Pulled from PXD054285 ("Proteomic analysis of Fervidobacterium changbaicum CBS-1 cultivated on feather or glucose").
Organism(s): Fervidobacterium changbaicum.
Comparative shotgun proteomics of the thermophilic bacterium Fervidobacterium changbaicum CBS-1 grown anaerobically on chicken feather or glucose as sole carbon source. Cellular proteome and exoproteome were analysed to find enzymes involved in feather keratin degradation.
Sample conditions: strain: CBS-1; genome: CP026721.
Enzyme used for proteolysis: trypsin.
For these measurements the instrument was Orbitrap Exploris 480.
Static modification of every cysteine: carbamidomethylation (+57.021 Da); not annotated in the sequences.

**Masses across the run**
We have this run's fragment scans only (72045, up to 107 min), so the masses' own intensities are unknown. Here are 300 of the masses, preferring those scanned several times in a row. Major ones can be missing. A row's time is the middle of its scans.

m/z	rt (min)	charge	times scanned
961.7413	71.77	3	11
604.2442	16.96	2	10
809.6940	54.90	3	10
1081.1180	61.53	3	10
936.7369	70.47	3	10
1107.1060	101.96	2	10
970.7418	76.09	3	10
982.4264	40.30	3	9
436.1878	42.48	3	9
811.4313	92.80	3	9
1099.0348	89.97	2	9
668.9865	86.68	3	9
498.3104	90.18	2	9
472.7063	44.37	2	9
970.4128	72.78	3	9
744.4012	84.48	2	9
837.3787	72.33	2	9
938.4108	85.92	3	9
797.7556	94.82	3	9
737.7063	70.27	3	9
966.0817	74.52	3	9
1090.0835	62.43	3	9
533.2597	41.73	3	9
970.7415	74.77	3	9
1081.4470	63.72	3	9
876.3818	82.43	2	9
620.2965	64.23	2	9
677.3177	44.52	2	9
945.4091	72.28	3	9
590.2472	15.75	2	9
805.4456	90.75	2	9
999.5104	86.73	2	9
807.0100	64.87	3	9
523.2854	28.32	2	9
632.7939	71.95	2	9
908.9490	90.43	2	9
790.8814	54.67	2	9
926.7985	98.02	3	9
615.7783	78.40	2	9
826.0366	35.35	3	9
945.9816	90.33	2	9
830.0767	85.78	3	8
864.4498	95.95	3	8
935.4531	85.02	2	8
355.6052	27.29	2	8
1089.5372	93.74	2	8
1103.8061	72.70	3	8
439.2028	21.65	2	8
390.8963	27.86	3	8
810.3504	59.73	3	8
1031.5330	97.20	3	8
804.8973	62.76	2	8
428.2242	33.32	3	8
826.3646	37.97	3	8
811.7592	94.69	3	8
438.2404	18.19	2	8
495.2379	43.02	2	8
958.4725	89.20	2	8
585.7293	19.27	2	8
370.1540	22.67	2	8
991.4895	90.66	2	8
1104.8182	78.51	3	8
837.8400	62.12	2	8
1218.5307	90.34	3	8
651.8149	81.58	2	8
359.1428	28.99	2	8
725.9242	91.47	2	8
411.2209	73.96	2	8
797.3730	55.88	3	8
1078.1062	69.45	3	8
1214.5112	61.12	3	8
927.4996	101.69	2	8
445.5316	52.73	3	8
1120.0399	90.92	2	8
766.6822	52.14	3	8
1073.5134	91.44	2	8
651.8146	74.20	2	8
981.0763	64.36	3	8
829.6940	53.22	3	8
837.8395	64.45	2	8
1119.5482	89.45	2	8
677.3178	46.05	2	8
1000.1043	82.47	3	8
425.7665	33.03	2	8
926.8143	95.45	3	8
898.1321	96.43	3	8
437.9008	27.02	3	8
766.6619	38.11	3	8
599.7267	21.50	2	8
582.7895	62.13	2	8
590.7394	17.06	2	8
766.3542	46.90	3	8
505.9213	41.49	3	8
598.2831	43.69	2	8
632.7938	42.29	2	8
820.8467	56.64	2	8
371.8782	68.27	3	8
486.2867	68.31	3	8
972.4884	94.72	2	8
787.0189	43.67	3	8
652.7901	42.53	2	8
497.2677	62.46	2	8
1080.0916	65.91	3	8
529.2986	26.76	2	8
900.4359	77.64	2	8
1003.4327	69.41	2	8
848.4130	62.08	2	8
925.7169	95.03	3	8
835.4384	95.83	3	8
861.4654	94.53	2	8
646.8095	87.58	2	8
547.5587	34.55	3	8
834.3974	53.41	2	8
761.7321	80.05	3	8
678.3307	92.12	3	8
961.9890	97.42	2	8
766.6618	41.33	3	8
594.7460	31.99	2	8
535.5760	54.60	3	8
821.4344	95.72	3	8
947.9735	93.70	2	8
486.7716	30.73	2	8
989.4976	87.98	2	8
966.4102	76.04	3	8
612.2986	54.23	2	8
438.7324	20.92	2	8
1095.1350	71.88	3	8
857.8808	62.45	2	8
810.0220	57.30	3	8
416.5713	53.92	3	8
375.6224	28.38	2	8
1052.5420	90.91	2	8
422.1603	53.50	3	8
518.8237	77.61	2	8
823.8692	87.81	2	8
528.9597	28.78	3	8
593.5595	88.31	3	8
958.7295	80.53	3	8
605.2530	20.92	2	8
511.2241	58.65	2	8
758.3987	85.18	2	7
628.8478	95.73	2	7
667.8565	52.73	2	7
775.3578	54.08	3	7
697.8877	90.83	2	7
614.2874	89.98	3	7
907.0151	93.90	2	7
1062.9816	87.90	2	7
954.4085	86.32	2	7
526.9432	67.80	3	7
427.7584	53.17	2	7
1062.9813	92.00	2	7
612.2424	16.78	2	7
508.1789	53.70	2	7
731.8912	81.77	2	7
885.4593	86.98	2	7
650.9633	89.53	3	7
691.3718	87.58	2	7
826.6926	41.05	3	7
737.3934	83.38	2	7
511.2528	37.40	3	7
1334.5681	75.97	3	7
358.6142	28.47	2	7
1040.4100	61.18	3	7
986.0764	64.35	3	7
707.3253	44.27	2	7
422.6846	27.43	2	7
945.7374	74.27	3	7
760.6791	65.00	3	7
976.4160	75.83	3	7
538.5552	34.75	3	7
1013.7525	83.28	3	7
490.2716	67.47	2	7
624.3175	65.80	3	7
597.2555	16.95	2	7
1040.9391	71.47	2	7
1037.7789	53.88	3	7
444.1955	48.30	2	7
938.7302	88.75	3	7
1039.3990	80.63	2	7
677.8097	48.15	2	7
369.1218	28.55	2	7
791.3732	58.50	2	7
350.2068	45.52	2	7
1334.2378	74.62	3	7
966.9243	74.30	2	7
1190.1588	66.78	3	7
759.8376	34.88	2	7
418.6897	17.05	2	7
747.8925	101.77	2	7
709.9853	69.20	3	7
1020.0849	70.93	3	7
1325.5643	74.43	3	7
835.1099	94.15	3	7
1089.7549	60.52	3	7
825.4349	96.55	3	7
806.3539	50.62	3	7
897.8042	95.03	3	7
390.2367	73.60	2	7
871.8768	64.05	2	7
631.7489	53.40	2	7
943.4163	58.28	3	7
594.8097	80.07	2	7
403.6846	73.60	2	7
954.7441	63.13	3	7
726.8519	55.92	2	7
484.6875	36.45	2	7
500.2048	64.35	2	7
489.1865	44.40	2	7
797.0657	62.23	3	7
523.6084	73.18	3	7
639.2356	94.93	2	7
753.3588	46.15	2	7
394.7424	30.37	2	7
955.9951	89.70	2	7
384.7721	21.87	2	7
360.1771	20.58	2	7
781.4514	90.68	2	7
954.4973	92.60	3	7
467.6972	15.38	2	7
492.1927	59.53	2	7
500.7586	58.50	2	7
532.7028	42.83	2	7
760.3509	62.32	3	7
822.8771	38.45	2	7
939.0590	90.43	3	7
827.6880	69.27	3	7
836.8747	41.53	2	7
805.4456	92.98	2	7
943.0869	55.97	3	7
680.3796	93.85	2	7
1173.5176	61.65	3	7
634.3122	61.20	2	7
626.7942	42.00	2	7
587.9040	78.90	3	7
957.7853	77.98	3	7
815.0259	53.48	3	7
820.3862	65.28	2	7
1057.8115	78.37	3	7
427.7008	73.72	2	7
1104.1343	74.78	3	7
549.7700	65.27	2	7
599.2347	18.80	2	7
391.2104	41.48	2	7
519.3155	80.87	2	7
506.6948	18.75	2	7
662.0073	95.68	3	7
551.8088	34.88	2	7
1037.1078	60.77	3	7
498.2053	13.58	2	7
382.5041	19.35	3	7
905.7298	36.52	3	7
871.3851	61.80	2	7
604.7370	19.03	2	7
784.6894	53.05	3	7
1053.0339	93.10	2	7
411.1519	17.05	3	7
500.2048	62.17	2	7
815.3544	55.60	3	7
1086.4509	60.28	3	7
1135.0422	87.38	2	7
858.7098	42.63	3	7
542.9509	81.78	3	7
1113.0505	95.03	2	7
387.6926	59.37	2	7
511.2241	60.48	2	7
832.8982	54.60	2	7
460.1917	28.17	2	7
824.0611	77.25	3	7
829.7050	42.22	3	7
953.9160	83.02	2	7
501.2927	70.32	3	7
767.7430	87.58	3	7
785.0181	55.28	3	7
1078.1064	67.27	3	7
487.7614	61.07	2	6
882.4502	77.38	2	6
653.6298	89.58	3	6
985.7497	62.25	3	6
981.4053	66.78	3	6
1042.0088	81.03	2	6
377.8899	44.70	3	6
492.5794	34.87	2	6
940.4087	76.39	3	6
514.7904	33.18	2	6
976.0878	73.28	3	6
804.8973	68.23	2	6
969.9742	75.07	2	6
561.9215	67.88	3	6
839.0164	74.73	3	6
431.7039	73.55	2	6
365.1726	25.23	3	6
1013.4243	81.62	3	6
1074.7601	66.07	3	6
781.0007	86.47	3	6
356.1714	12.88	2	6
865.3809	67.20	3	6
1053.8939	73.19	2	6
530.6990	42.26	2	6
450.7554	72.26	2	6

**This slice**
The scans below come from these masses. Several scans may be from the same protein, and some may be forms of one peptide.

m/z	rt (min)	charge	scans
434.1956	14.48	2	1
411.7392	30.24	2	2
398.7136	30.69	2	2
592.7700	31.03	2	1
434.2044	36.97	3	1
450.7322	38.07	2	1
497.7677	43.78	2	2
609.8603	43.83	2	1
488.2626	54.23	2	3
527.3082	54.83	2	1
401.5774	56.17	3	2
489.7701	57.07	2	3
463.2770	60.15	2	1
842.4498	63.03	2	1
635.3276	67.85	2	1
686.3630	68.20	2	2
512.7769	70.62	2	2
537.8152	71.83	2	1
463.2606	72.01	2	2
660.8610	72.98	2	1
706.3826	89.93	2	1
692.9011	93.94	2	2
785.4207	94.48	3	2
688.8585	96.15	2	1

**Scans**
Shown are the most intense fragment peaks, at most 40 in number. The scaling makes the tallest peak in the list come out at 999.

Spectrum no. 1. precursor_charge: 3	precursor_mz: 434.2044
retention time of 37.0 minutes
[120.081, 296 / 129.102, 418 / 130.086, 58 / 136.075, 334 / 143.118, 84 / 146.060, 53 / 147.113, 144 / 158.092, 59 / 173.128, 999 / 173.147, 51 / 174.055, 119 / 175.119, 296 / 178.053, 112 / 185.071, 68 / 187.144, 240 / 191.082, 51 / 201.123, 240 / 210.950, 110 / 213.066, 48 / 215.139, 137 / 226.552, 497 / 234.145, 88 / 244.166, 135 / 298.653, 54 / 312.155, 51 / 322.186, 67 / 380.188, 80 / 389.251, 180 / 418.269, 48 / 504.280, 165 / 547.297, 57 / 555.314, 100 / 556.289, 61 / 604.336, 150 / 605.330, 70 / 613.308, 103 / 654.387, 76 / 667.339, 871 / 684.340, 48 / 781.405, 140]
Marked peaks: 175.119 -> y1; 322.186 -> y2; 556.289 -> y4; 613.308 -> y5; 684.340 -> y6; 781.405 -> y7; 158.092 -> y1-NH3; 120.081 -> F immonium
Candidate: M[Oxidation]DEKPAGSFFR
Est. probability: 95%
Protein: Alpha/beta hydrolase (CBS1_03610, A0ABX5QR06)

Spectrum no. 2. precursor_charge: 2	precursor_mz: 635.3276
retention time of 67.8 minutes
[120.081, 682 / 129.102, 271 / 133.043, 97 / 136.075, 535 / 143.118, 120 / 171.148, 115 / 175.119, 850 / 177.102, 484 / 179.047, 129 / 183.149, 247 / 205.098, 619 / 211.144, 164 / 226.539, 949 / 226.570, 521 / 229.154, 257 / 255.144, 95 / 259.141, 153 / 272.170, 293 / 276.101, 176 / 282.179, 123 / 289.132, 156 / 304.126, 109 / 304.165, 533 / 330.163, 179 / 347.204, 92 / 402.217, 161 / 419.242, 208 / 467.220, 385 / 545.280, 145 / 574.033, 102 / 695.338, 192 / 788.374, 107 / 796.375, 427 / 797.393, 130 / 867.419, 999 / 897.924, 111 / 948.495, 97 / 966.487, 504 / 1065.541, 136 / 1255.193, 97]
Marked peaks: 175.119 -> y1; 467.220 -> y3; 695.338 -> y5; 796.375 -> y6; 867.419 -> y7; 1065.541 -> y9; 205.098 -> b2; 304.165 -> b3; 966.487 -> b9; 948.495 -> b9-H2O; 177.102 -> a2; 330.163 -> int TID; 120.081 -> F immonium; 136.075 -> Y immonium
Candidate: GFVVATIDYER
Est. probability: 99%
Protein: Alpha/beta hydrolase (CBS1_03610, A0ABX5QR06)

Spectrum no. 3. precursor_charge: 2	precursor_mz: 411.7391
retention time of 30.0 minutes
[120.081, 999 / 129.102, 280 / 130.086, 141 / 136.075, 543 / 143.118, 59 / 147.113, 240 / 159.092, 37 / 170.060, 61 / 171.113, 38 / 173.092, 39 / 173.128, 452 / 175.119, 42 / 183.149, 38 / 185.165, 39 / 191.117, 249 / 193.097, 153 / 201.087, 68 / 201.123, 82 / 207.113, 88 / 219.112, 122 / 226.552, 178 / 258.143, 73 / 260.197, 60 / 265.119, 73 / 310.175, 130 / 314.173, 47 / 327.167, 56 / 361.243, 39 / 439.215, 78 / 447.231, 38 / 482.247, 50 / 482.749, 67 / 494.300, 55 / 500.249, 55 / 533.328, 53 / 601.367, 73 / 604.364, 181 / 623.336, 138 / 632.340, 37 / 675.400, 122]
Marked peaks: 147.113 -> y1; 260.197 -> y2; 361.243 -> y3; 533.328 -> y5; 604.364 -> y6; 675.400 -> y7; 219.112 -> b2; 129.102 -> y1-H2O; 130.086 -> y1-NH3; 191.117 -> a2; 173.092 -> int AT; 120.081 -> F immonium
Candidate: FAAATTLK
Est. probability: 99%
Protein: Alpha/beta hydrolase (CBS1_03610, A0ABX5QR06)

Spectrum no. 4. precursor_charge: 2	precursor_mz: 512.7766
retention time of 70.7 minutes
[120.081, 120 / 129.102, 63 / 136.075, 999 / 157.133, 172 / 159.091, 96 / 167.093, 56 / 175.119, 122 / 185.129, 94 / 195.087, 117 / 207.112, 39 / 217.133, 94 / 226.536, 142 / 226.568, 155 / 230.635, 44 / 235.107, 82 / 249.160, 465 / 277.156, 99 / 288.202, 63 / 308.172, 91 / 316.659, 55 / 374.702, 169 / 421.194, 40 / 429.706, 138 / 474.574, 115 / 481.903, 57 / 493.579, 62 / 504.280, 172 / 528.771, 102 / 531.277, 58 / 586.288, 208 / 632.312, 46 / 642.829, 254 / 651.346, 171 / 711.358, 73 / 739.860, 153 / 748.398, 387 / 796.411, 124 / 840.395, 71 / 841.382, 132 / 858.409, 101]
Marked peaks: 175.119 -> y1; 288.202 -> y2; 504.280 -> y4; 651.346 -> y5; 748.398 -> y6; 374.702 -> y6++; 277.156 -> b2; 249.160 -> a2; 207.112 -> int FS-CO; 235.107 -> int FS; 120.081 -> F immonium; 136.075 -> Y immonium
Candidate: YLPFSELR
Est. probability: 98%
Protein: Outer membrane protein beta-barrel domain-containing protein (CBS1_06580, A0ABX5QSJ7)

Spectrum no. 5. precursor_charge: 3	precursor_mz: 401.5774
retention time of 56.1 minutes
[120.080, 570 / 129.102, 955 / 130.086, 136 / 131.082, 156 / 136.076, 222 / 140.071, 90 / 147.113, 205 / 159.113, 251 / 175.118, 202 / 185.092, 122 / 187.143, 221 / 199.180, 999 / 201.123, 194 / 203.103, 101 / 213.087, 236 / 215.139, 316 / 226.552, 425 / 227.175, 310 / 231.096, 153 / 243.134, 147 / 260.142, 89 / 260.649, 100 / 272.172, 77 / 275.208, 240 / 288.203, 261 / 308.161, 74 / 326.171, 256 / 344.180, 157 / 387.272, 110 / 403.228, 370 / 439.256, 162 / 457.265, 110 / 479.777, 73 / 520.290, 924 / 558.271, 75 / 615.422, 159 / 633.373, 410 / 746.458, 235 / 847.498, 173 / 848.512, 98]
Marked peaks: 147.113 -> y1; 275.208 -> y2; 520.290 -> y5; 260.649 -> y5++; 633.373 -> y6; 746.458 -> y7; 847.498 -> y8; 227.175 -> b2; 457.265 -> b4; 129.102 -> y1-H2O; 130.086 -> y1-NH3; 479.777 -> y9-H2O++; 439.256 -> b4-H2O; 199.180 -> a2; 187.143 -> int TL-CO; 203.103 -> int ET-CO; 213.087 -> int ET-H2O; 215.139 -> int TL; 231.096 -> int ET; 243.134 -> int IE; 260.142 -> int MK; 326.171 -> int IET-H2O; 344.180 -> int IET
Candidate: LIETLIGGMKK
Est. probability: 99%
Protein: Outer membrane protein beta-barrel domain-containing protein (CBS1_06580, A0ABX5QSJ7)

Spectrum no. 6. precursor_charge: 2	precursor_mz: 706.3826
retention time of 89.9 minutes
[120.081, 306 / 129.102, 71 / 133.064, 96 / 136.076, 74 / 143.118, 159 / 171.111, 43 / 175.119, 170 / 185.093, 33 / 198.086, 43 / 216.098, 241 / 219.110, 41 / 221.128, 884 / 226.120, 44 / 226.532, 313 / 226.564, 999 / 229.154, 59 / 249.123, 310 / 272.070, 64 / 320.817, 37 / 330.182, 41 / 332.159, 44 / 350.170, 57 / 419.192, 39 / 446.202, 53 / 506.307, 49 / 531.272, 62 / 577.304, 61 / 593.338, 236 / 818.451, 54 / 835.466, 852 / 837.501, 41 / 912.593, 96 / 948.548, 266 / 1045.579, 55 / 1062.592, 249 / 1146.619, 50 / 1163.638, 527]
Marked peaks: 175.119 -> y1; 506.307 -> y4; 593.338 -> y5; 835.466 -> y7; 948.548 -> y8; 1062.592 -> y9; 1163.638 -> y10; 249.123 -> b2; 350.170 -> b3; 1146.619 -> y10-NH3; 332.159 -> b3-H2O; 446.202 -> b4-H2O; 221.128 -> a2; 198.086 -> int TN-H2O; 216.098 -> int TN; 219.110 -> int FA; 120.081 -> F immonium
Candidate: TFTNIELSFALR
Est. probability: 99%
Protein: Outer membrane protein beta-barrel domain-containing protein (CBS1_06580, A0ABX5QSJ7)

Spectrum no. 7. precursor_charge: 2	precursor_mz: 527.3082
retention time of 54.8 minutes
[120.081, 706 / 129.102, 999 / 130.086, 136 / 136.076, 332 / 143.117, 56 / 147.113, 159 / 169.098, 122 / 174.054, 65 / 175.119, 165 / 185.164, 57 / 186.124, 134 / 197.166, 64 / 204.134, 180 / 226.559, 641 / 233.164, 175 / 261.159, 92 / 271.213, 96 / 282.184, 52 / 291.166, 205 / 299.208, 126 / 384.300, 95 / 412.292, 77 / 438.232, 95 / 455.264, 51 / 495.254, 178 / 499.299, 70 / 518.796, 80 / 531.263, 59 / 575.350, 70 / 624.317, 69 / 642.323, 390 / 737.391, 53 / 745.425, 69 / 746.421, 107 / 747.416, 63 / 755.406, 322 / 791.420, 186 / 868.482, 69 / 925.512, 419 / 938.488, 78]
Marked peaks: 147.113 -> y1; 204.134 -> y2; 291.166 -> y3; 438.232 -> y4; 495.254 -> y5; 642.323 -> y6; 755.406 -> y7; 868.482 -> y8; 925.512 -> y9; 186.124 -> b2; 299.208 -> b3; 412.292 -> b4; 129.102 -> y1-H2O; 130.086 -> y1-NH3; 624.317 -> y6-H2O; 737.391 -> y7-H2O; 169.098 -> b2-NH3; 282.184 -> b3-NH3; 746.421 -> b7-NH3; 271.213 -> a3; 518.796 -> precursor-NH3++; 233.164 -> int IF-CO; 261.159 -> int IF; 120.081 -> F immonium
Candidate: KGIIFGFSGK
Est. probability: 99%
Protein: Outer membrane protein beta-barrel domain-containing protein (CBS1_06580, A0ABX5QSJ7)

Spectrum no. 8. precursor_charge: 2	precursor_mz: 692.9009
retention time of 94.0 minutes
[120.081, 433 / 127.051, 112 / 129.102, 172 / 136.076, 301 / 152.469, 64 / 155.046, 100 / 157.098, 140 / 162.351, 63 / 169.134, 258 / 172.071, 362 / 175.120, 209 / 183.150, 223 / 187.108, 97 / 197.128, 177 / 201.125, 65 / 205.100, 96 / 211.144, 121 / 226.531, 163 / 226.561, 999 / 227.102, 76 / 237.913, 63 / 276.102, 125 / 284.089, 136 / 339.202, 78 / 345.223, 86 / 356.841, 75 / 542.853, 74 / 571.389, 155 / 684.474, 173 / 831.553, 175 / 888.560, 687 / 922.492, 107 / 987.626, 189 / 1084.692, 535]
Marked peaks: 175.120 -> y1; 345.223 -> y3; 571.389 -> y5; 684.474 -> y6; 831.553 -> y7; 888.560 -> y8; 987.626 -> y9; 1084.692 -> y10; 542.853 -> y10++; 172.071 -> b2; 155.046 -> b2-NH3; 284.089 -> b3-NH3; 129.102 -> int VG-CO; 157.098 -> int VG; 169.134 -> int PV-CO; 197.128 -> int PV; 227.102 -> int EP; 120.081 -> F immonium
Candidate: GNEPVGFILIAVR
Est. probability: 99%
Protein: N-acetyltransferase (CBS1_01520, A0ABX5QQ12)

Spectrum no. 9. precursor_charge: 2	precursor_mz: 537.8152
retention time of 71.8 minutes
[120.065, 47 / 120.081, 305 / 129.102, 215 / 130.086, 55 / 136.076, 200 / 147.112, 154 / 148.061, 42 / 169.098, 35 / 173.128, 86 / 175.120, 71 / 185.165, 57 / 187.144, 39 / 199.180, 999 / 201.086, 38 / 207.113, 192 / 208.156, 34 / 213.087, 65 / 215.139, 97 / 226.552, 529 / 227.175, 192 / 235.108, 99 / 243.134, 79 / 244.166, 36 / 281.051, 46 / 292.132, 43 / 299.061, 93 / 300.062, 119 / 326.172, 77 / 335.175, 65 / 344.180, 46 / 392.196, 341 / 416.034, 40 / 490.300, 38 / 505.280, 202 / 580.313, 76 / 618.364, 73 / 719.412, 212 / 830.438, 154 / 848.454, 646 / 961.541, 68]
Compared with scan 5, this peptide measures about 128.09 Da lighter. Shared peaks include scan 5's b2 and y1. Shifted by that mass: scan 5's y5 to 392.196 (y4 here), y6 to 505.280 (y5 here), y7 to 618.364 (y6 here), y8 to 719.412 (y7 here).
Marked peaks: 147.112 -> y1; 335.175 -> y3; 392.196 -> y4; 505.280 -> y5; 618.364 -> y6; 719.412 -> y7; 848.454 -> y8; 961.541 -> y9; 227.175 -> b2; 129.102 -> y1-H2O; 130.086 -> y1-NH3; 830.438 -> y8-H2O; 199.180 -> a2; 187.144 -> int TL-CO; 215.139 -> int TL; 243.134 -> int IE; 326.172 -> int IET-H2O; 344.180 -> int IET
Candidate: LIETLIGGMK
Est. probability: 99%
Protein: Outer membrane protein beta-barrel domain-containing protein (CBS1_06580, A0ABX5QSJ7)

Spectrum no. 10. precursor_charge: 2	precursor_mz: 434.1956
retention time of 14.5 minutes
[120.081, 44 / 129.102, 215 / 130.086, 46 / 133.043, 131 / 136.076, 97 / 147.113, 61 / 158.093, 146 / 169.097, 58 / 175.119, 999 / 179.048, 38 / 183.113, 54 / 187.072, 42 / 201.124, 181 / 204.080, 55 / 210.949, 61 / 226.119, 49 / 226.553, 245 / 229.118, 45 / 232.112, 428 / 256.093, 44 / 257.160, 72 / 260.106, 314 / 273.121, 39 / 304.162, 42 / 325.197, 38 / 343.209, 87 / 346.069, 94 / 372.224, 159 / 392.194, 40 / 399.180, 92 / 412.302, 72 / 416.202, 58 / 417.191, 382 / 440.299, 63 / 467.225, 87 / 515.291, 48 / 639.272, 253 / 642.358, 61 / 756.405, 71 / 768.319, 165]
Marked peaks: 175.119 -> y1; 304.162 -> y2; 467.225 -> y3; 639.272 -> y5; 768.319 -> y6; 229.118 -> b2; 158.093 -> y1-NH3; 201.124 -> a2; 136.076 -> Y immonium
Candidate: VEGDYER
Est. probability: 80%
Protein: Outer membrane protein beta-barrel domain-containing protein (CBS1_06580, A0ABX5QSJ7), if the peptide is right

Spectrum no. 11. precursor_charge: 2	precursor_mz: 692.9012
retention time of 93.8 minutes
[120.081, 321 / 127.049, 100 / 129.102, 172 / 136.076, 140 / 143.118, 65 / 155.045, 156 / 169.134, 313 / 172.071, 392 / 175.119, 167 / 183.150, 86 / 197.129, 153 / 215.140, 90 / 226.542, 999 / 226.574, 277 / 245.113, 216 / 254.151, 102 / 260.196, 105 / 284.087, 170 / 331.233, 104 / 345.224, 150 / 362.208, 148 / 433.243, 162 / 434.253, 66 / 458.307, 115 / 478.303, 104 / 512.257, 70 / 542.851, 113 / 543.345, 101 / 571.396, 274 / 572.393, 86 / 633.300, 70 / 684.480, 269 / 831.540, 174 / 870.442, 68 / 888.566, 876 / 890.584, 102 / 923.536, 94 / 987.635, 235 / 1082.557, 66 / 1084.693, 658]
Same precursor as scan 8 and at about the same time. Shared peaks include scan 8's y3, y5, y6, y7, y8, y9, y10 and y10++.
Marked peaks: 175.119 -> y1; 345.224 -> y3; 458.307 -> y4; 571.396 -> y5; 684.480 -> y6; 831.540 -> y7; 888.566 -> y8; 987.635 -> y9; 1084.693 -> y10; 542.851 -> y10++; 172.071 -> b2; 155.045 -> b2-NH3; 284.087 -> b3-NH3; 169.134 -> int PV-CO; 197.129 -> int PV; 254.151 -> int PVG; 120.081 -> F immonium
Candidate: GNEPVGFILIAVR
Est. probability: 99%
Protein: N-acetyltransferase (CBS1_01520, A0ABX5QQ12)

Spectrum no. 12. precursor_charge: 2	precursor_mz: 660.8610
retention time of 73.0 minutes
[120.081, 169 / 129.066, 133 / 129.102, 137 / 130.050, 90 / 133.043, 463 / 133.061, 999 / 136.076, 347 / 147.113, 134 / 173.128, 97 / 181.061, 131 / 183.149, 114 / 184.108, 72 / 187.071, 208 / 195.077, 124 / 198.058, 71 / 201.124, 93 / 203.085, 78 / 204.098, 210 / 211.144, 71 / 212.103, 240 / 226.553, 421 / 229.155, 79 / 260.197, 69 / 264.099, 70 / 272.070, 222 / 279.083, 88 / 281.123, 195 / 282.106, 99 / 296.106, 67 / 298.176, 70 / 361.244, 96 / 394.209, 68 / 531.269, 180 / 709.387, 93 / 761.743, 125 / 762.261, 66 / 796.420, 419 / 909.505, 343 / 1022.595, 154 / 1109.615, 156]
Marked peaks: 147.113 -> y1; 260.197 -> y2; 361.244 -> y3; 709.387 -> y6; 796.420 -> y7; 909.505 -> y8; 1022.595 -> y9; 1109.615 -> y10; 212.103 -> b2; 129.102 -> y1-H2O; 195.077 -> b2-NH3; 281.123 -> b3-H2O; 282.106 -> b3-NH3; 394.209 -> b4-H2O; 184.108 -> a2; 298.176 -> int PSL; 120.081 -> F immonium
Candidate: NPSLLSNSFTLK
Est. probability: 99%
Protein: Outer membrane protein beta-barrel domain-containing protein (CBS1_06580, A0ABX5QSJ7)

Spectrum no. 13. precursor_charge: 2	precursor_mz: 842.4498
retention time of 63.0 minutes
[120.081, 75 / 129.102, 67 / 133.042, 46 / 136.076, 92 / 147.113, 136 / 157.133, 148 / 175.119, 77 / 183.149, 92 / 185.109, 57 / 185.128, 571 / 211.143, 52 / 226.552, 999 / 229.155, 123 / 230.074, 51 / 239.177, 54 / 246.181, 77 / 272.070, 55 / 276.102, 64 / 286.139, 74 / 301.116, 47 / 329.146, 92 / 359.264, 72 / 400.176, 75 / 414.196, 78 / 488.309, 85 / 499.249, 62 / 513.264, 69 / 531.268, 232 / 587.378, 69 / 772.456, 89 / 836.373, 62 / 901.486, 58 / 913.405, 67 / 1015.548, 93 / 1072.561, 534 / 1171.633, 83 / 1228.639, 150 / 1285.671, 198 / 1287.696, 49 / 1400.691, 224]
Marked peaks: 147.113 -> y1; 246.181 -> y2; 359.264 -> y3; 488.309 -> y4; 587.378 -> y5; 772.456 -> y7; 901.486 -> y8; 1015.548 -> y9; 1072.561 -> y10; 1171.633 -> y11; 1228.639 -> y12; 1285.671 -> y13; 1400.691 -> y14; 185.128 -> b2; 513.264 -> b6; 129.102 -> y1-H2O; 229.155 -> y2-NH3; 157.133 -> a2; 286.139 -> int AVD; 301.116 -> int GNE; 329.146 -> int VDGG; 414.196 -> int ENAV
Candidate: IAVDGGVGNENAVELVK
Est. probability: 99%
Protein: Ribulose-phosphate 3-epimerase (rpe, A0ABX5QQR0)

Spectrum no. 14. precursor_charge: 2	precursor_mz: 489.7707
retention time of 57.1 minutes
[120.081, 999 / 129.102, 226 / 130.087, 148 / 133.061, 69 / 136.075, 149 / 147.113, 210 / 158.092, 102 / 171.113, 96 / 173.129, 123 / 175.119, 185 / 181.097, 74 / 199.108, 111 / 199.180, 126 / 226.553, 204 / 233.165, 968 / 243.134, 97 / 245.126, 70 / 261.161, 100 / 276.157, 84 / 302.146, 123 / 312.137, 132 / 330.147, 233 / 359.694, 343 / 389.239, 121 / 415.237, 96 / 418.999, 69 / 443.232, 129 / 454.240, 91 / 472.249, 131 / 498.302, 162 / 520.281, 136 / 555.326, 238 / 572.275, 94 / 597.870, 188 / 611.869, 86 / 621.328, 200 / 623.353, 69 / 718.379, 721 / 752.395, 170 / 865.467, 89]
Marked peaks: 147.113 -> y1; 276.157 -> y2; 389.239 -> y3; 520.281 -> y4; 621.328 -> y5; 718.379 -> y6; 359.694 -> y6++; 261.161 -> b2; 129.102 -> y1-H2O; 130.087 -> y1-NH3; 233.165 -> a2; 171.113 -> int PT-CO; 181.097 -> int PT-H2O; 199.108 -> int PT; 243.134 -> int IE; 312.137 -> int PTM-H2O; 330.147 -> int PTM; 443.232 -> int IPTM; 572.275 -> int PTMIE; 120.081 -> F immonium
Candidate: FIPTMIEK
Est. probability: 99%
Protein: Ribulose-phosphate 3-epimerase (rpe, A0ABX5QQR0)

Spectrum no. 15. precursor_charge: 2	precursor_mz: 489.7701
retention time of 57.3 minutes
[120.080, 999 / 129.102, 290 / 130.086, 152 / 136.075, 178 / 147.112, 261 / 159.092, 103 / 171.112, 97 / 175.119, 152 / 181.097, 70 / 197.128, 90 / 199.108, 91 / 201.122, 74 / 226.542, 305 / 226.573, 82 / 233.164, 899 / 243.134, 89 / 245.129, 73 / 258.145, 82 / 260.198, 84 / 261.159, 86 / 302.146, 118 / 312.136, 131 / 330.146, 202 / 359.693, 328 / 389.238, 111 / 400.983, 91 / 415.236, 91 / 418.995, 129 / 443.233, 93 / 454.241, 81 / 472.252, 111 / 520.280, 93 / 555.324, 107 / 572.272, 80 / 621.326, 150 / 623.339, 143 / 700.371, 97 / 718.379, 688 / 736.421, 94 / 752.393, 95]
Same precursor as scan 14 and at about the same time. Shared peaks include that scan's b2, y1, y3, y4, y5, y6 and y6++.
Marked peaks: 147.112 -> y1; 389.238 -> y3; 520.280 -> y4; 621.326 -> y5; 718.379 -> y6; 359.693 -> y6++; 261.159 -> b2; 129.102 -> y1-H2O; 130.086 -> y1-NH3; 258.145 -> y2-H2O; 700.371 -> y6-H2O; 233.164 -> a2; 171.112 -> int PT-CO; 181.097 -> int PT-H2O; 199.108 -> int PT; 243.134 -> int IE; 245.129 -> int MI; 312.136 -> int PTM-H2O; 330.146 -> int PTM; 443.233 -> int IPTM; 572.272 -> int PTMIE; 120.080 -> F immonium
Candidate: FIPTMIEK
Est. probability: 99%
Protein: Ribulose-phosphate 3-epimerase (rpe, A0ABX5QQR0)

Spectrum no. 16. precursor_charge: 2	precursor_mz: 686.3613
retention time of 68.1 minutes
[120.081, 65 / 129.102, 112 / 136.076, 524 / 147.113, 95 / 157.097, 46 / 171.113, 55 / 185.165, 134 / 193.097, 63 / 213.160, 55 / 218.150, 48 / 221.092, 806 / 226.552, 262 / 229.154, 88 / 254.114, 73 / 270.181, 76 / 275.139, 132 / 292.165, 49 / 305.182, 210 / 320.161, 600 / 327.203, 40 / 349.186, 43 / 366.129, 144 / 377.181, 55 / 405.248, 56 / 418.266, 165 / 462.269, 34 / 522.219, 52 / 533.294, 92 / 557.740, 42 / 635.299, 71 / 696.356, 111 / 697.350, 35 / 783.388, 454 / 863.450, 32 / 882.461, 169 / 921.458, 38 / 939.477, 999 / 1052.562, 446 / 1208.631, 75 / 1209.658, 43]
Marked peaks: 147.113 -> y1; 218.150 -> y2; 305.182 -> y3; 418.266 -> y4; 533.294 -> y5; 696.356 -> y6; 783.388 -> y7; 882.461 -> y8; 939.477 -> y9; 1052.562 -> y10; 221.092 -> b2; 320.161 -> b3; 129.102 -> y1-H2O; 193.097 -> a2; 292.165 -> a3; 157.097 -> int GV; 171.113 -> int IG; 185.165 -> int VI-CO; 213.160 -> int VI; 270.181 -> int GVI; 327.203 -> int GVIG; 366.129 -> int SYD; 136.076 -> Y immonium
Candidate: YGVIGVSYDISAK
Est. probability: 99%
Protein: Outer membrane protein beta-barrel domain-containing protein (CBS1_06580, A0ABX5QSJ7)

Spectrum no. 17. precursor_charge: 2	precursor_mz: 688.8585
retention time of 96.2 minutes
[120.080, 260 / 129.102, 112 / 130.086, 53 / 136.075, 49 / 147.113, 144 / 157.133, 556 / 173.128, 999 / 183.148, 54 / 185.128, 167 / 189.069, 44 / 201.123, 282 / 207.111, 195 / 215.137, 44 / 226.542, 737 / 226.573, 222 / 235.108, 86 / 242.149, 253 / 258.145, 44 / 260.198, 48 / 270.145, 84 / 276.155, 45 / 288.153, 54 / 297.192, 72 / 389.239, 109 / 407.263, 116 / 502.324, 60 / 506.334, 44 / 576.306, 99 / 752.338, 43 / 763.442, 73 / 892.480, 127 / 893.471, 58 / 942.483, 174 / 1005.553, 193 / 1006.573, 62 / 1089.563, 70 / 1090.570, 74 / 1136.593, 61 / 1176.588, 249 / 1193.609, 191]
Marked peaks: 147.113 -> y1; 260.198 -> y2; 407.263 -> y3; 506.334 -> y4; 942.483 -> y8; 1089.563 -> y9; 1176.588 -> y10; 201.123 -> b2; 288.153 -> b3; 129.102 -> y1-H2O; 130.086 -> y1-NH3; 270.145 -> b3-H2O; 173.128 -> a2; 207.111 -> int SF-CO; 235.108 -> int SF; 120.080 -> F immonium; 1090.570 -> y9 M+1
Candidate: SISFSDSFVFLK
Est. probability: 99%
Protein: N-acetyltransferase (CBS1_01520, A0ABX5QQ12)

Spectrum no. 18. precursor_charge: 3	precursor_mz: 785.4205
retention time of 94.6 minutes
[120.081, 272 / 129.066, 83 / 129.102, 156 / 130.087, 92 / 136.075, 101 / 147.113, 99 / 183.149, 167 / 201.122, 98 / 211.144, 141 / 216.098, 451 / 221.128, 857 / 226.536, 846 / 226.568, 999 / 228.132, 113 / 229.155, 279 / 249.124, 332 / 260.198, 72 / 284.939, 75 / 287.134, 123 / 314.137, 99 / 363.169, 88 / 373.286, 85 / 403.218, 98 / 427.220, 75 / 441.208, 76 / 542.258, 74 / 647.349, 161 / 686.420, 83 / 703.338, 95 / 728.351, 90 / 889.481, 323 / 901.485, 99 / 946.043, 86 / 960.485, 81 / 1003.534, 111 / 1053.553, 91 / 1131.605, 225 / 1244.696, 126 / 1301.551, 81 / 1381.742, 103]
Marked peaks: 147.113 -> y1; 260.198 -> y2; 373.286 -> y3; 686.420 -> y6; 901.485 -> y8; 1131.605 -> y10; 1244.696 -> y11; 1381.742 -> y12; 889.481 -> y16++; 1053.553 -> y19++; 249.124 -> b2; 129.102 -> y1-H2O; 130.087 -> y1-NH3; 221.128 -> a2; 314.137 -> int PTD; 363.169 -> int FTN; 427.220 -> int PTDL; 647.349 -> int PIDAHL; 120.081 -> F immonium
Candidate: TFTNLPIDAHLMVTNPTDLIK
Est. probability: 99%
Protein: Ribulose-phosphate 3-epimerase (rpe, A0ABX5QQR0)

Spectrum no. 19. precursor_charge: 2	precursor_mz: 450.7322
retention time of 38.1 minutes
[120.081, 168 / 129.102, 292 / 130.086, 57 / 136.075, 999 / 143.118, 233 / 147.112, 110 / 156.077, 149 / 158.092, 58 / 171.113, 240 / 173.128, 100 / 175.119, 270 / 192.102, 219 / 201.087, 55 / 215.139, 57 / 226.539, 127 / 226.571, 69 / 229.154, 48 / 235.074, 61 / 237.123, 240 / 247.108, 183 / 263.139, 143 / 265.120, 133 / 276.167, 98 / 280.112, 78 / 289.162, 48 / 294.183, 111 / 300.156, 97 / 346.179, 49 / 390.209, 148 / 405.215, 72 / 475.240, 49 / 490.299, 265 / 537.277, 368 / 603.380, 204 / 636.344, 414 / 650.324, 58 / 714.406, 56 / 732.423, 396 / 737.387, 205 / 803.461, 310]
Marked peaks: 175.119 -> y1; 289.162 -> y3; 390.209 -> y4; 537.277 -> y5; 636.344 -> y6; 737.387 -> y7; 265.120 -> b2; 158.092 -> y1-NH3; 247.108 -> b2-H2O; 346.179 -> b3-H2O; 237.123 -> a2; 405.215 -> int VFTG; 120.081 -> F immonium; 136.075 -> Y immonium
Candidate: YTVFTGGR
Est. probability: 99%
Protein: TIGR00725 family protein (CBS1_04140, A0ABX5QSC1)

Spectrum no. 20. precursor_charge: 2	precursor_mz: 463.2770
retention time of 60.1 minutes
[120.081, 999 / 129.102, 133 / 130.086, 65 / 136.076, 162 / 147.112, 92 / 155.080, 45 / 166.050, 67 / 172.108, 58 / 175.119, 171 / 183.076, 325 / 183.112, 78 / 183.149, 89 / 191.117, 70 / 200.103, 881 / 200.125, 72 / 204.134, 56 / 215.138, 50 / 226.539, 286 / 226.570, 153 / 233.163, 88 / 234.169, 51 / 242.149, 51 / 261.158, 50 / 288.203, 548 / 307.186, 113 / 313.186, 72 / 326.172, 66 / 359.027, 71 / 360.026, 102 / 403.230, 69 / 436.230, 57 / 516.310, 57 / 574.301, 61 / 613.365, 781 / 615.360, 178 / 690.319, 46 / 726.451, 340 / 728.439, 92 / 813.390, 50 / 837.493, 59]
Marked peaks: 175.119 -> y1; 288.203 -> y2; 403.230 -> y3; 516.310 -> y4; 613.365 -> y5; 307.186 -> y5++; 726.451 -> y6; 200.103 -> b2; 313.186 -> b3; 183.076 -> b2-NH3; 172.108 -> a2; 242.149 -> int QL; 326.172 -> int PID
Candidate: AQLPIDLR
Est. probability: 99%
Protein: Outer membrane protein beta-barrel domain-containing protein (CBS1_06580, A0ABX5QSJ7)

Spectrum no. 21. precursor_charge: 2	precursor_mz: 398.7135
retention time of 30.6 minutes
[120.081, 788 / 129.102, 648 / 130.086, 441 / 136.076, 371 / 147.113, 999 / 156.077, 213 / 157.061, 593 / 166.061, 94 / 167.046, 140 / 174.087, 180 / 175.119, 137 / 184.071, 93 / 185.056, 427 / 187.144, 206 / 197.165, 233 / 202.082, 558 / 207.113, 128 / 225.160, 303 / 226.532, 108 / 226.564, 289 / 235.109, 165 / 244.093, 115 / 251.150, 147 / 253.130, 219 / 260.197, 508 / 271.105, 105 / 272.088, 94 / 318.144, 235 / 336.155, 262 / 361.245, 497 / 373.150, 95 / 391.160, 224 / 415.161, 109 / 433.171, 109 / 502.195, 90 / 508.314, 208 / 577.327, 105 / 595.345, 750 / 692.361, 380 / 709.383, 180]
Against scan 12, the neutral mass is about 524.29 Da lighter. The peaks in common include scan 12's y1, y2, y3 and y6.
Marked peaks: 147.113 -> y1; 260.197 -> y2; 361.245 -> y3; 508.314 -> y4; 595.345 -> y5; 709.383 -> y6; 202.082 -> b2; 129.102 -> y1-H2O; 130.086 -> y1-NH3; 692.361 -> y6-NH3; 184.071 -> b2-H2O; 185.056 -> b2-NH3; 271.105 -> b3-H2O; 272.088 -> b3-NH3; 174.087 -> a2; 207.113 -> int SF-CO; 235.109 -> int SF; 318.144 -> int SFT-H2O; 336.155 -> int SFT; 120.081 -> F immonium
Candidate: SNSFTLK
Est. probability: 99%
Protein: Outer membrane protein beta-barrel domain-containing protein (CBS1_06580, A0ABX5QSJ7)

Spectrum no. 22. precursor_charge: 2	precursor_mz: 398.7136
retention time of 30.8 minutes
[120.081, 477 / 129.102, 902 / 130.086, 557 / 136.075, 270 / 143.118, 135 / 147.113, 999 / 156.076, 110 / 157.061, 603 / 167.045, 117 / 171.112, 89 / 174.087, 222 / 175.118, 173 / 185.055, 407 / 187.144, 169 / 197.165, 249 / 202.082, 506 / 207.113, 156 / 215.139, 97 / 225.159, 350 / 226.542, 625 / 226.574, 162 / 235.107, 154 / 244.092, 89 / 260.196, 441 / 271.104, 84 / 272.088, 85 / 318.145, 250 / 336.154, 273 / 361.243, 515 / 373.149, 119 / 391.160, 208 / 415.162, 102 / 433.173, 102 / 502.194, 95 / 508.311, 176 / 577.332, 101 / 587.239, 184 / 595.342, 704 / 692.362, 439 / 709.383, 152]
Same precursor as scan 21 and at about the same time. Recurring here: that scan's b2, y1, y2, y3, y4, y5 and y6.
Marked peaks: 147.113 -> y1; 260.196 -> y2; 361.243 -> y3; 508.311 -> y4; 595.342 -> y5; 709.383 -> y6; 202.082 -> b2; 129.102 -> y1-H2O; 130.086 -> y1-NH3; 577.332 -> y5-H2O; 692.362 -> y6-NH3; 185.055 -> b2-NH3; 271.104 -> b3-H2O; 272.088 -> b3-NH3; 174.087 -> a2; 187.144 -> int TL-CO; 207.113 -> int SF-CO; 215.139 -> int TL; 235.107 -> int SF; 318.145 -> int SFT-H2O; 336.154 -> int SFT; 120.081 -> F immonium
Candidate: SNSFTLK
Est. probability: 99%
Protein: Outer membrane protein beta-barrel domain-containing protein (CBS1_06580, A0ABX5QSJ7)

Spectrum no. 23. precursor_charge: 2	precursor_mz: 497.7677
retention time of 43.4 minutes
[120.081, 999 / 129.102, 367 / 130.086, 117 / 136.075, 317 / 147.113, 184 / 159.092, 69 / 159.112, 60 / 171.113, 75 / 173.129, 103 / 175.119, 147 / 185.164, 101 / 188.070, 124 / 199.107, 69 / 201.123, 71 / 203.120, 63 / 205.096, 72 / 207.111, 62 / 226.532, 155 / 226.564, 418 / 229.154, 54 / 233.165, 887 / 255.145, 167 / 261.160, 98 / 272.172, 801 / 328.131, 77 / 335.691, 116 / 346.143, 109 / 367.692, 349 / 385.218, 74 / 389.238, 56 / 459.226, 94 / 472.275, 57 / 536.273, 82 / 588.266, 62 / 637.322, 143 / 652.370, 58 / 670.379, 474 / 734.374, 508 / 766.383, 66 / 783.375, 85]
Relative to scan 14, the neutral mass is about 15.99 Da heavier. Shared peaks include scan 14's b2, y1 and y3. Moved by the same mass, divided by the ion's charge: that scan's y4 to 536.273, y5 to 637.322, y6 to 734.374, y6++ to 367.692.
Marked peaks: 147.113 -> y1; 389.238 -> y3; 536.273 -> y4; 637.322 -> y5; 734.374 -> y6; 367.692 -> y6++; 261.160 -> b2; 129.102 -> y1-H2O; 130.086 -> y1-NH3; 472.275 -> y4-CH4SO; 670.379 -> y6-CH4SO; 335.691 -> y6-CH4SO++; 233.165 -> a2; 171.113 -> int PT-CO; 199.107 -> int PT; 328.131 -> int PTM[Oxidation]-H2O; 346.143 -> int PTM[Oxidation]; 459.226 -> int IPTM[Oxidation]; 588.266 -> int PTM[Oxidation]IE; 120.081 -> F immonium
Candidate: FIPTM[Oxidation]IEK
Est. probability: 99%
Protein: Ribulose-phosphate 3-epimerase (rpe, A0ABX5QQR0)

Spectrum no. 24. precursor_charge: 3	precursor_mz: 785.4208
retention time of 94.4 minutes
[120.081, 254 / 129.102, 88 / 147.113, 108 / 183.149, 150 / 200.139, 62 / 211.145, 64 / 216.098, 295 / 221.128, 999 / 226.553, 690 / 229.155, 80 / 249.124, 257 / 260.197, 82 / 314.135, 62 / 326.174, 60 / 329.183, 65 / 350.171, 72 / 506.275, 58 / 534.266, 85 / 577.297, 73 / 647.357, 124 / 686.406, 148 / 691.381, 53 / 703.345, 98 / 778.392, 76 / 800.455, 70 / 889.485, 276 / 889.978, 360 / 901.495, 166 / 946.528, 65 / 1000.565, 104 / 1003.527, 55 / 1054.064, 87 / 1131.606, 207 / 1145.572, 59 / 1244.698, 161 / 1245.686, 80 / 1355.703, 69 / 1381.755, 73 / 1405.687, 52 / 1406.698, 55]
The same precursor as scan 18 and at about the same time. Recurring here: that scan's y1, y2, y6, y8, y10, y11, y12 and y16++.
Marked peaks: 147.113 -> y1; 260.197 -> y2; 686.406 -> y6; 800.455 -> y7; 901.495 -> y8; 1000.565 -> y9; 1131.606 -> y10; 1244.698 -> y11; 1381.755 -> y12; 691.381 -> y12++; 889.485 -> y16++; 249.124 -> b2; 350.171 -> b3; 577.297 -> b5; 129.102 -> y1-H2O; 221.128 -> a2; 183.149 -> int LP-CO; 211.145 -> int LP; 216.098 -> int TN; 314.135 -> int PTD; 329.183 -> int TNL; 534.266 -> int PIDAH; 120.081 -> F immonium
Candidate: TFTNLPIDAHLMVTNPTDLIK
Est. probability: 99%
Protein: Ribulose-phosphate 3-epimerase (rpe, A0ABX5QQR0)

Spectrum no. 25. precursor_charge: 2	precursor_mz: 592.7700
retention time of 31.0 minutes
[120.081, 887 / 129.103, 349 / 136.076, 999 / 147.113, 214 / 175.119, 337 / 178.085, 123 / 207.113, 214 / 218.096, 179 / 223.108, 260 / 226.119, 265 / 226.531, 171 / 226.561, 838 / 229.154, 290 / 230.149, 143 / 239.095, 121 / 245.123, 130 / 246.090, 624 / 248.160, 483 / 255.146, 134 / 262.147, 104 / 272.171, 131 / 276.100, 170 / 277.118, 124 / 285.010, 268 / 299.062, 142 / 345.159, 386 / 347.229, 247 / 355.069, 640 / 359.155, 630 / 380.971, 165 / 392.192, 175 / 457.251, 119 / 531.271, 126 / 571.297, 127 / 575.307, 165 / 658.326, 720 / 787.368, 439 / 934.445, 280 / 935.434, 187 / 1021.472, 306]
Marked peaks: 175.119 -> y1; 272.171 -> y2; 457.251 -> y4; 571.297 -> y5; 658.326 -> y6; 787.368 -> y7; 934.445 -> y8; 1021.472 -> y9; 255.146 -> y2-NH3; 223.108 -> a2; 120.081 -> F immonium; 136.076 -> Y immonium
Candidate: YSFESNANPR
Est. probability: 99%
Protein: Outer membrane protein beta-barrel domain-containing protein (CBS1_06580, A0ABX5QSJ7)

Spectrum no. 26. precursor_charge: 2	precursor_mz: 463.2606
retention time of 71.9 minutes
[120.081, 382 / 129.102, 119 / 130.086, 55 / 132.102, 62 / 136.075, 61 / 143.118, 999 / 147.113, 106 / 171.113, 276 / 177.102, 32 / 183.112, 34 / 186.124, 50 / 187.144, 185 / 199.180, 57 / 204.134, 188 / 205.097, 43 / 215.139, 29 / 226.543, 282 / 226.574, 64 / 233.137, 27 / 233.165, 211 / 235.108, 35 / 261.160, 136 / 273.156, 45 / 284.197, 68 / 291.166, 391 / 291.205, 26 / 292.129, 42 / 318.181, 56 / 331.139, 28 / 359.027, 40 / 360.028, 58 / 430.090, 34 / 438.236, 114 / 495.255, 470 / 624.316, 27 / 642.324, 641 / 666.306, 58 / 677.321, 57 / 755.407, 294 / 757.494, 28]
Relative to scan 7, this peptide measures about 128.10 Da lighter. Shared peaks include scan 7's y1, y2, y3, y4, y5, y6 and y7. Shifted by that mass: scan 7's b3 to 171.113 (b2 here), b4 to 284.197 (b3 here).
Marked peaks: 147.113 -> y1; 204.134 -> y2; 291.166 -> y3; 438.236 -> y4; 495.255 -> y5; 642.324 -> y6; 755.407 -> y7; 171.113 -> b2; 284.197 -> b3; 129.102 -> y1-H2O; 130.086 -> y1-NH3; 186.124 -> y2-H2O; 273.156 -> y3-H2O; 624.316 -> y6-H2O; 143.118 -> a2; 177.102 -> int FG-CO; 205.097 -> int FG; 233.165 -> int IF-CO; 235.108 -> int FS; 261.160 -> int IF; 292.129 -> int GFS; 318.181 -> int IFG; 120.081 -> F immonium
Candidate: GIIFGFSGK
Est. probability: 99%
Protein: Outer membrane protein beta-barrel domain-containing protein (CBS1_06580, A0ABX5QSJ7)

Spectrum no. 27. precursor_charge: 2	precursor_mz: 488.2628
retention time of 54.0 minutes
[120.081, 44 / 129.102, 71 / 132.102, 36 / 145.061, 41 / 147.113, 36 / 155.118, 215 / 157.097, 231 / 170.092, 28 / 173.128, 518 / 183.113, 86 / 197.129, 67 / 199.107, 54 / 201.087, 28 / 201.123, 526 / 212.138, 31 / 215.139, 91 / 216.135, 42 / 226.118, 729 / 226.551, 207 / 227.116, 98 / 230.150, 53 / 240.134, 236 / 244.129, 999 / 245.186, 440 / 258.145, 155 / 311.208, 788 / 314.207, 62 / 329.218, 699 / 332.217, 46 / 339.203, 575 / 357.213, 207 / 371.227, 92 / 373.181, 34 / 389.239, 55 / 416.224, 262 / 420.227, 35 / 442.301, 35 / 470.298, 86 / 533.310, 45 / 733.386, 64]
Marked peaks: 147.113 -> y1; 420.227 -> y3; 533.310 -> y4; 733.386 -> y6; 129.102 -> y1-H2O; 215.139 -> a2
Candidate: EIAELCLK
Est. probability: 65%
Protein: TIGR00725 family protein (CBS1_04140, A0ABX5QSC1), if the peptide is right

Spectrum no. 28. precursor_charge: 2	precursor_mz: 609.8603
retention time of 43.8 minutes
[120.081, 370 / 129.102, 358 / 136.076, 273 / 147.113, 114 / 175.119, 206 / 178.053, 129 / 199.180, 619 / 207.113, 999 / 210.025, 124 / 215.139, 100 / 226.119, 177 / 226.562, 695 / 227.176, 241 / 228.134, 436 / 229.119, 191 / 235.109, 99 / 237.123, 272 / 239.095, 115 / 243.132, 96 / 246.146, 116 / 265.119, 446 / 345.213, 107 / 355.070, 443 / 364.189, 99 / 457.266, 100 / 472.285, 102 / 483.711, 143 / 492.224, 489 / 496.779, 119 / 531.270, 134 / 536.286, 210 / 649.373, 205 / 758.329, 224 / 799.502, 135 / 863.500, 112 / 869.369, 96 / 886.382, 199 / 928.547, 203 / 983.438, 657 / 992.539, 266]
Against scan 5, this peptide measures about 16.00 Da heavier. Shared peaks include that scan's b2, b4 and y1. Shifted by that mass: scan 5's y5 to 536.286, y6 to 649.373, y8 to 863.500.
Marked peaks: 147.113 -> y1; 536.286 -> y5; 649.373 -> y6; 863.500 -> y8; 992.539 -> y9; 496.779 -> y9++; 227.176 -> b2; 457.266 -> b4; 129.102 -> y1-H2O; 472.285 -> y5-CH4SO; 799.502 -> y8-CH4SO; 928.547 -> y9-CH4SO; 199.180 -> a2
Candidate: LIETLIGGM[Oxidation]KK
Est. probability: 99%
Protein: Outer membrane protein beta-barrel domain-containing protein (CBS1_06580, A0ABX5QSJ7)

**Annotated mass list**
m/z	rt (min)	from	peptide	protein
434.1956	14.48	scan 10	VEGDYER (uncertain)	Outer membrane protein beta-barrel domain-containing protein (A0ABX5QSJ7), if the peptide is right
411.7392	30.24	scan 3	FAAATTLK	Alpha/beta hydrolase (A0ABX5QR06)
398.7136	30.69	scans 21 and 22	SNSFTLK	Outer membrane protein beta-barrel domain-containing protein (A0ABX5QSJ7)
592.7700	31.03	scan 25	YSFESNANPR	Outer membrane protein beta-barrel domain-containing protein (A0ABX5QSJ7)
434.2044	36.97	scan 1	M[Oxidation]DEKPAGSFFR	Alpha/beta hydrolase (A0ABX5QR06)
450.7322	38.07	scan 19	YTVFTGGR	TIGR00725 family protein (A0ABX5QSC1)
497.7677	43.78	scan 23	FIPTM[Oxidation]IEK	rpe
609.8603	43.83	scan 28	LIETLIGGM[Oxidation]KK	Outer membrane protein beta-barrel domain-containing protein (A0ABX5QSJ7)
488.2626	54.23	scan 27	EIAELCLK (uncertain)	TIGR00725 family protein (A0ABX5QSC1), if the peptide is right
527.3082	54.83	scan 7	KGIIFGFSGK	Outer membrane protein beta-barrel domain-containing protein (A0ABX5QSJ7)
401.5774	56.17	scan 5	LIETLIGGMKK	Outer membrane protein beta-barrel domain-containing protein (A0ABX5QSJ7)
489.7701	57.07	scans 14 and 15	FIPTMIEK	rpe
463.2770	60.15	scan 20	AQLPIDLR	Outer membrane protein beta-barrel domain-containing protein (A0ABX5QSJ7)
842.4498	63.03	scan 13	IAVDGGVGNENAVELVK	rpe
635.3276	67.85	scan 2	GFVVATIDYER	Alpha/beta hydrolase (A0ABX5QR06)
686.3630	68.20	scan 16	YGVIGVSYDISAK	Outer membrane protein beta-barrel domain-containing protein (A0ABX5QSJ7)
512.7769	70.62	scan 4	YLPFSELR	Outer membrane protein beta-barrel domain-containing protein (A0ABX5QSJ7)
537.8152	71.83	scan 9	LIETLIGGMK	Outer membrane protein beta-barrel domain-containing protein (A0ABX5QSJ7)
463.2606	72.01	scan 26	GIIFGFSGK	Outer membrane protein beta-barrel domain-containing protein (A0ABX5QSJ7)
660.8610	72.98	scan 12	NPSLLSNSFTLK	Outer membrane protein beta-barrel domain-containing protein (A0ABX5QSJ7)
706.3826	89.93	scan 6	TFTNIELSFALR	Outer membrane protein beta-barrel domain-containing protein (A0ABX5QSJ7)
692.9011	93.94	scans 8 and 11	GNEPVGFILIAVR	N-acetyltransferase (A0ABX5QQ12)
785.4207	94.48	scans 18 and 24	TFTNLPIDAHLMVTNPTDLIK	rpe
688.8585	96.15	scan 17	SISFSDSFVFLK	N-acetyltransferase (A0ABX5QQ12)

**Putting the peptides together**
- Scans 1, 2 and 3: 3 peptides of Alpha/beta hydrolase (CBS1_03610, A0ABX5QR06). These scans cover residues 1-11, 142-152 and 234-241 of its 334 residues.
- Scans 4, 5, 6, 7, 9, 12, 16, 20, 21, 22, 25, 26 and 28: 11 peptides of Outer membrane protein beta-barrel domain-containing protein (CBS1_06580, A0ABX5QSJ7). These scans cover residues 71-92, 98-138, 183-190 and 225-236 of its 239 residues. Scan 10 may belong here too.
- Scans 8, 11 and 17: 2 peptides of N-acetyltransferase (CBS1_01520, A0ABX5QQ12). These scans cover residues 46-70 of its 284 residues.
- Scans 13, 14, 15, 18, 23 and 24: 3 peptides of Ribulose-phosphate 3-epimerase (rpe, A0ABX5QQR0). These scans cover residues 55-75, 146-153 and 170-186 of its 220 residues.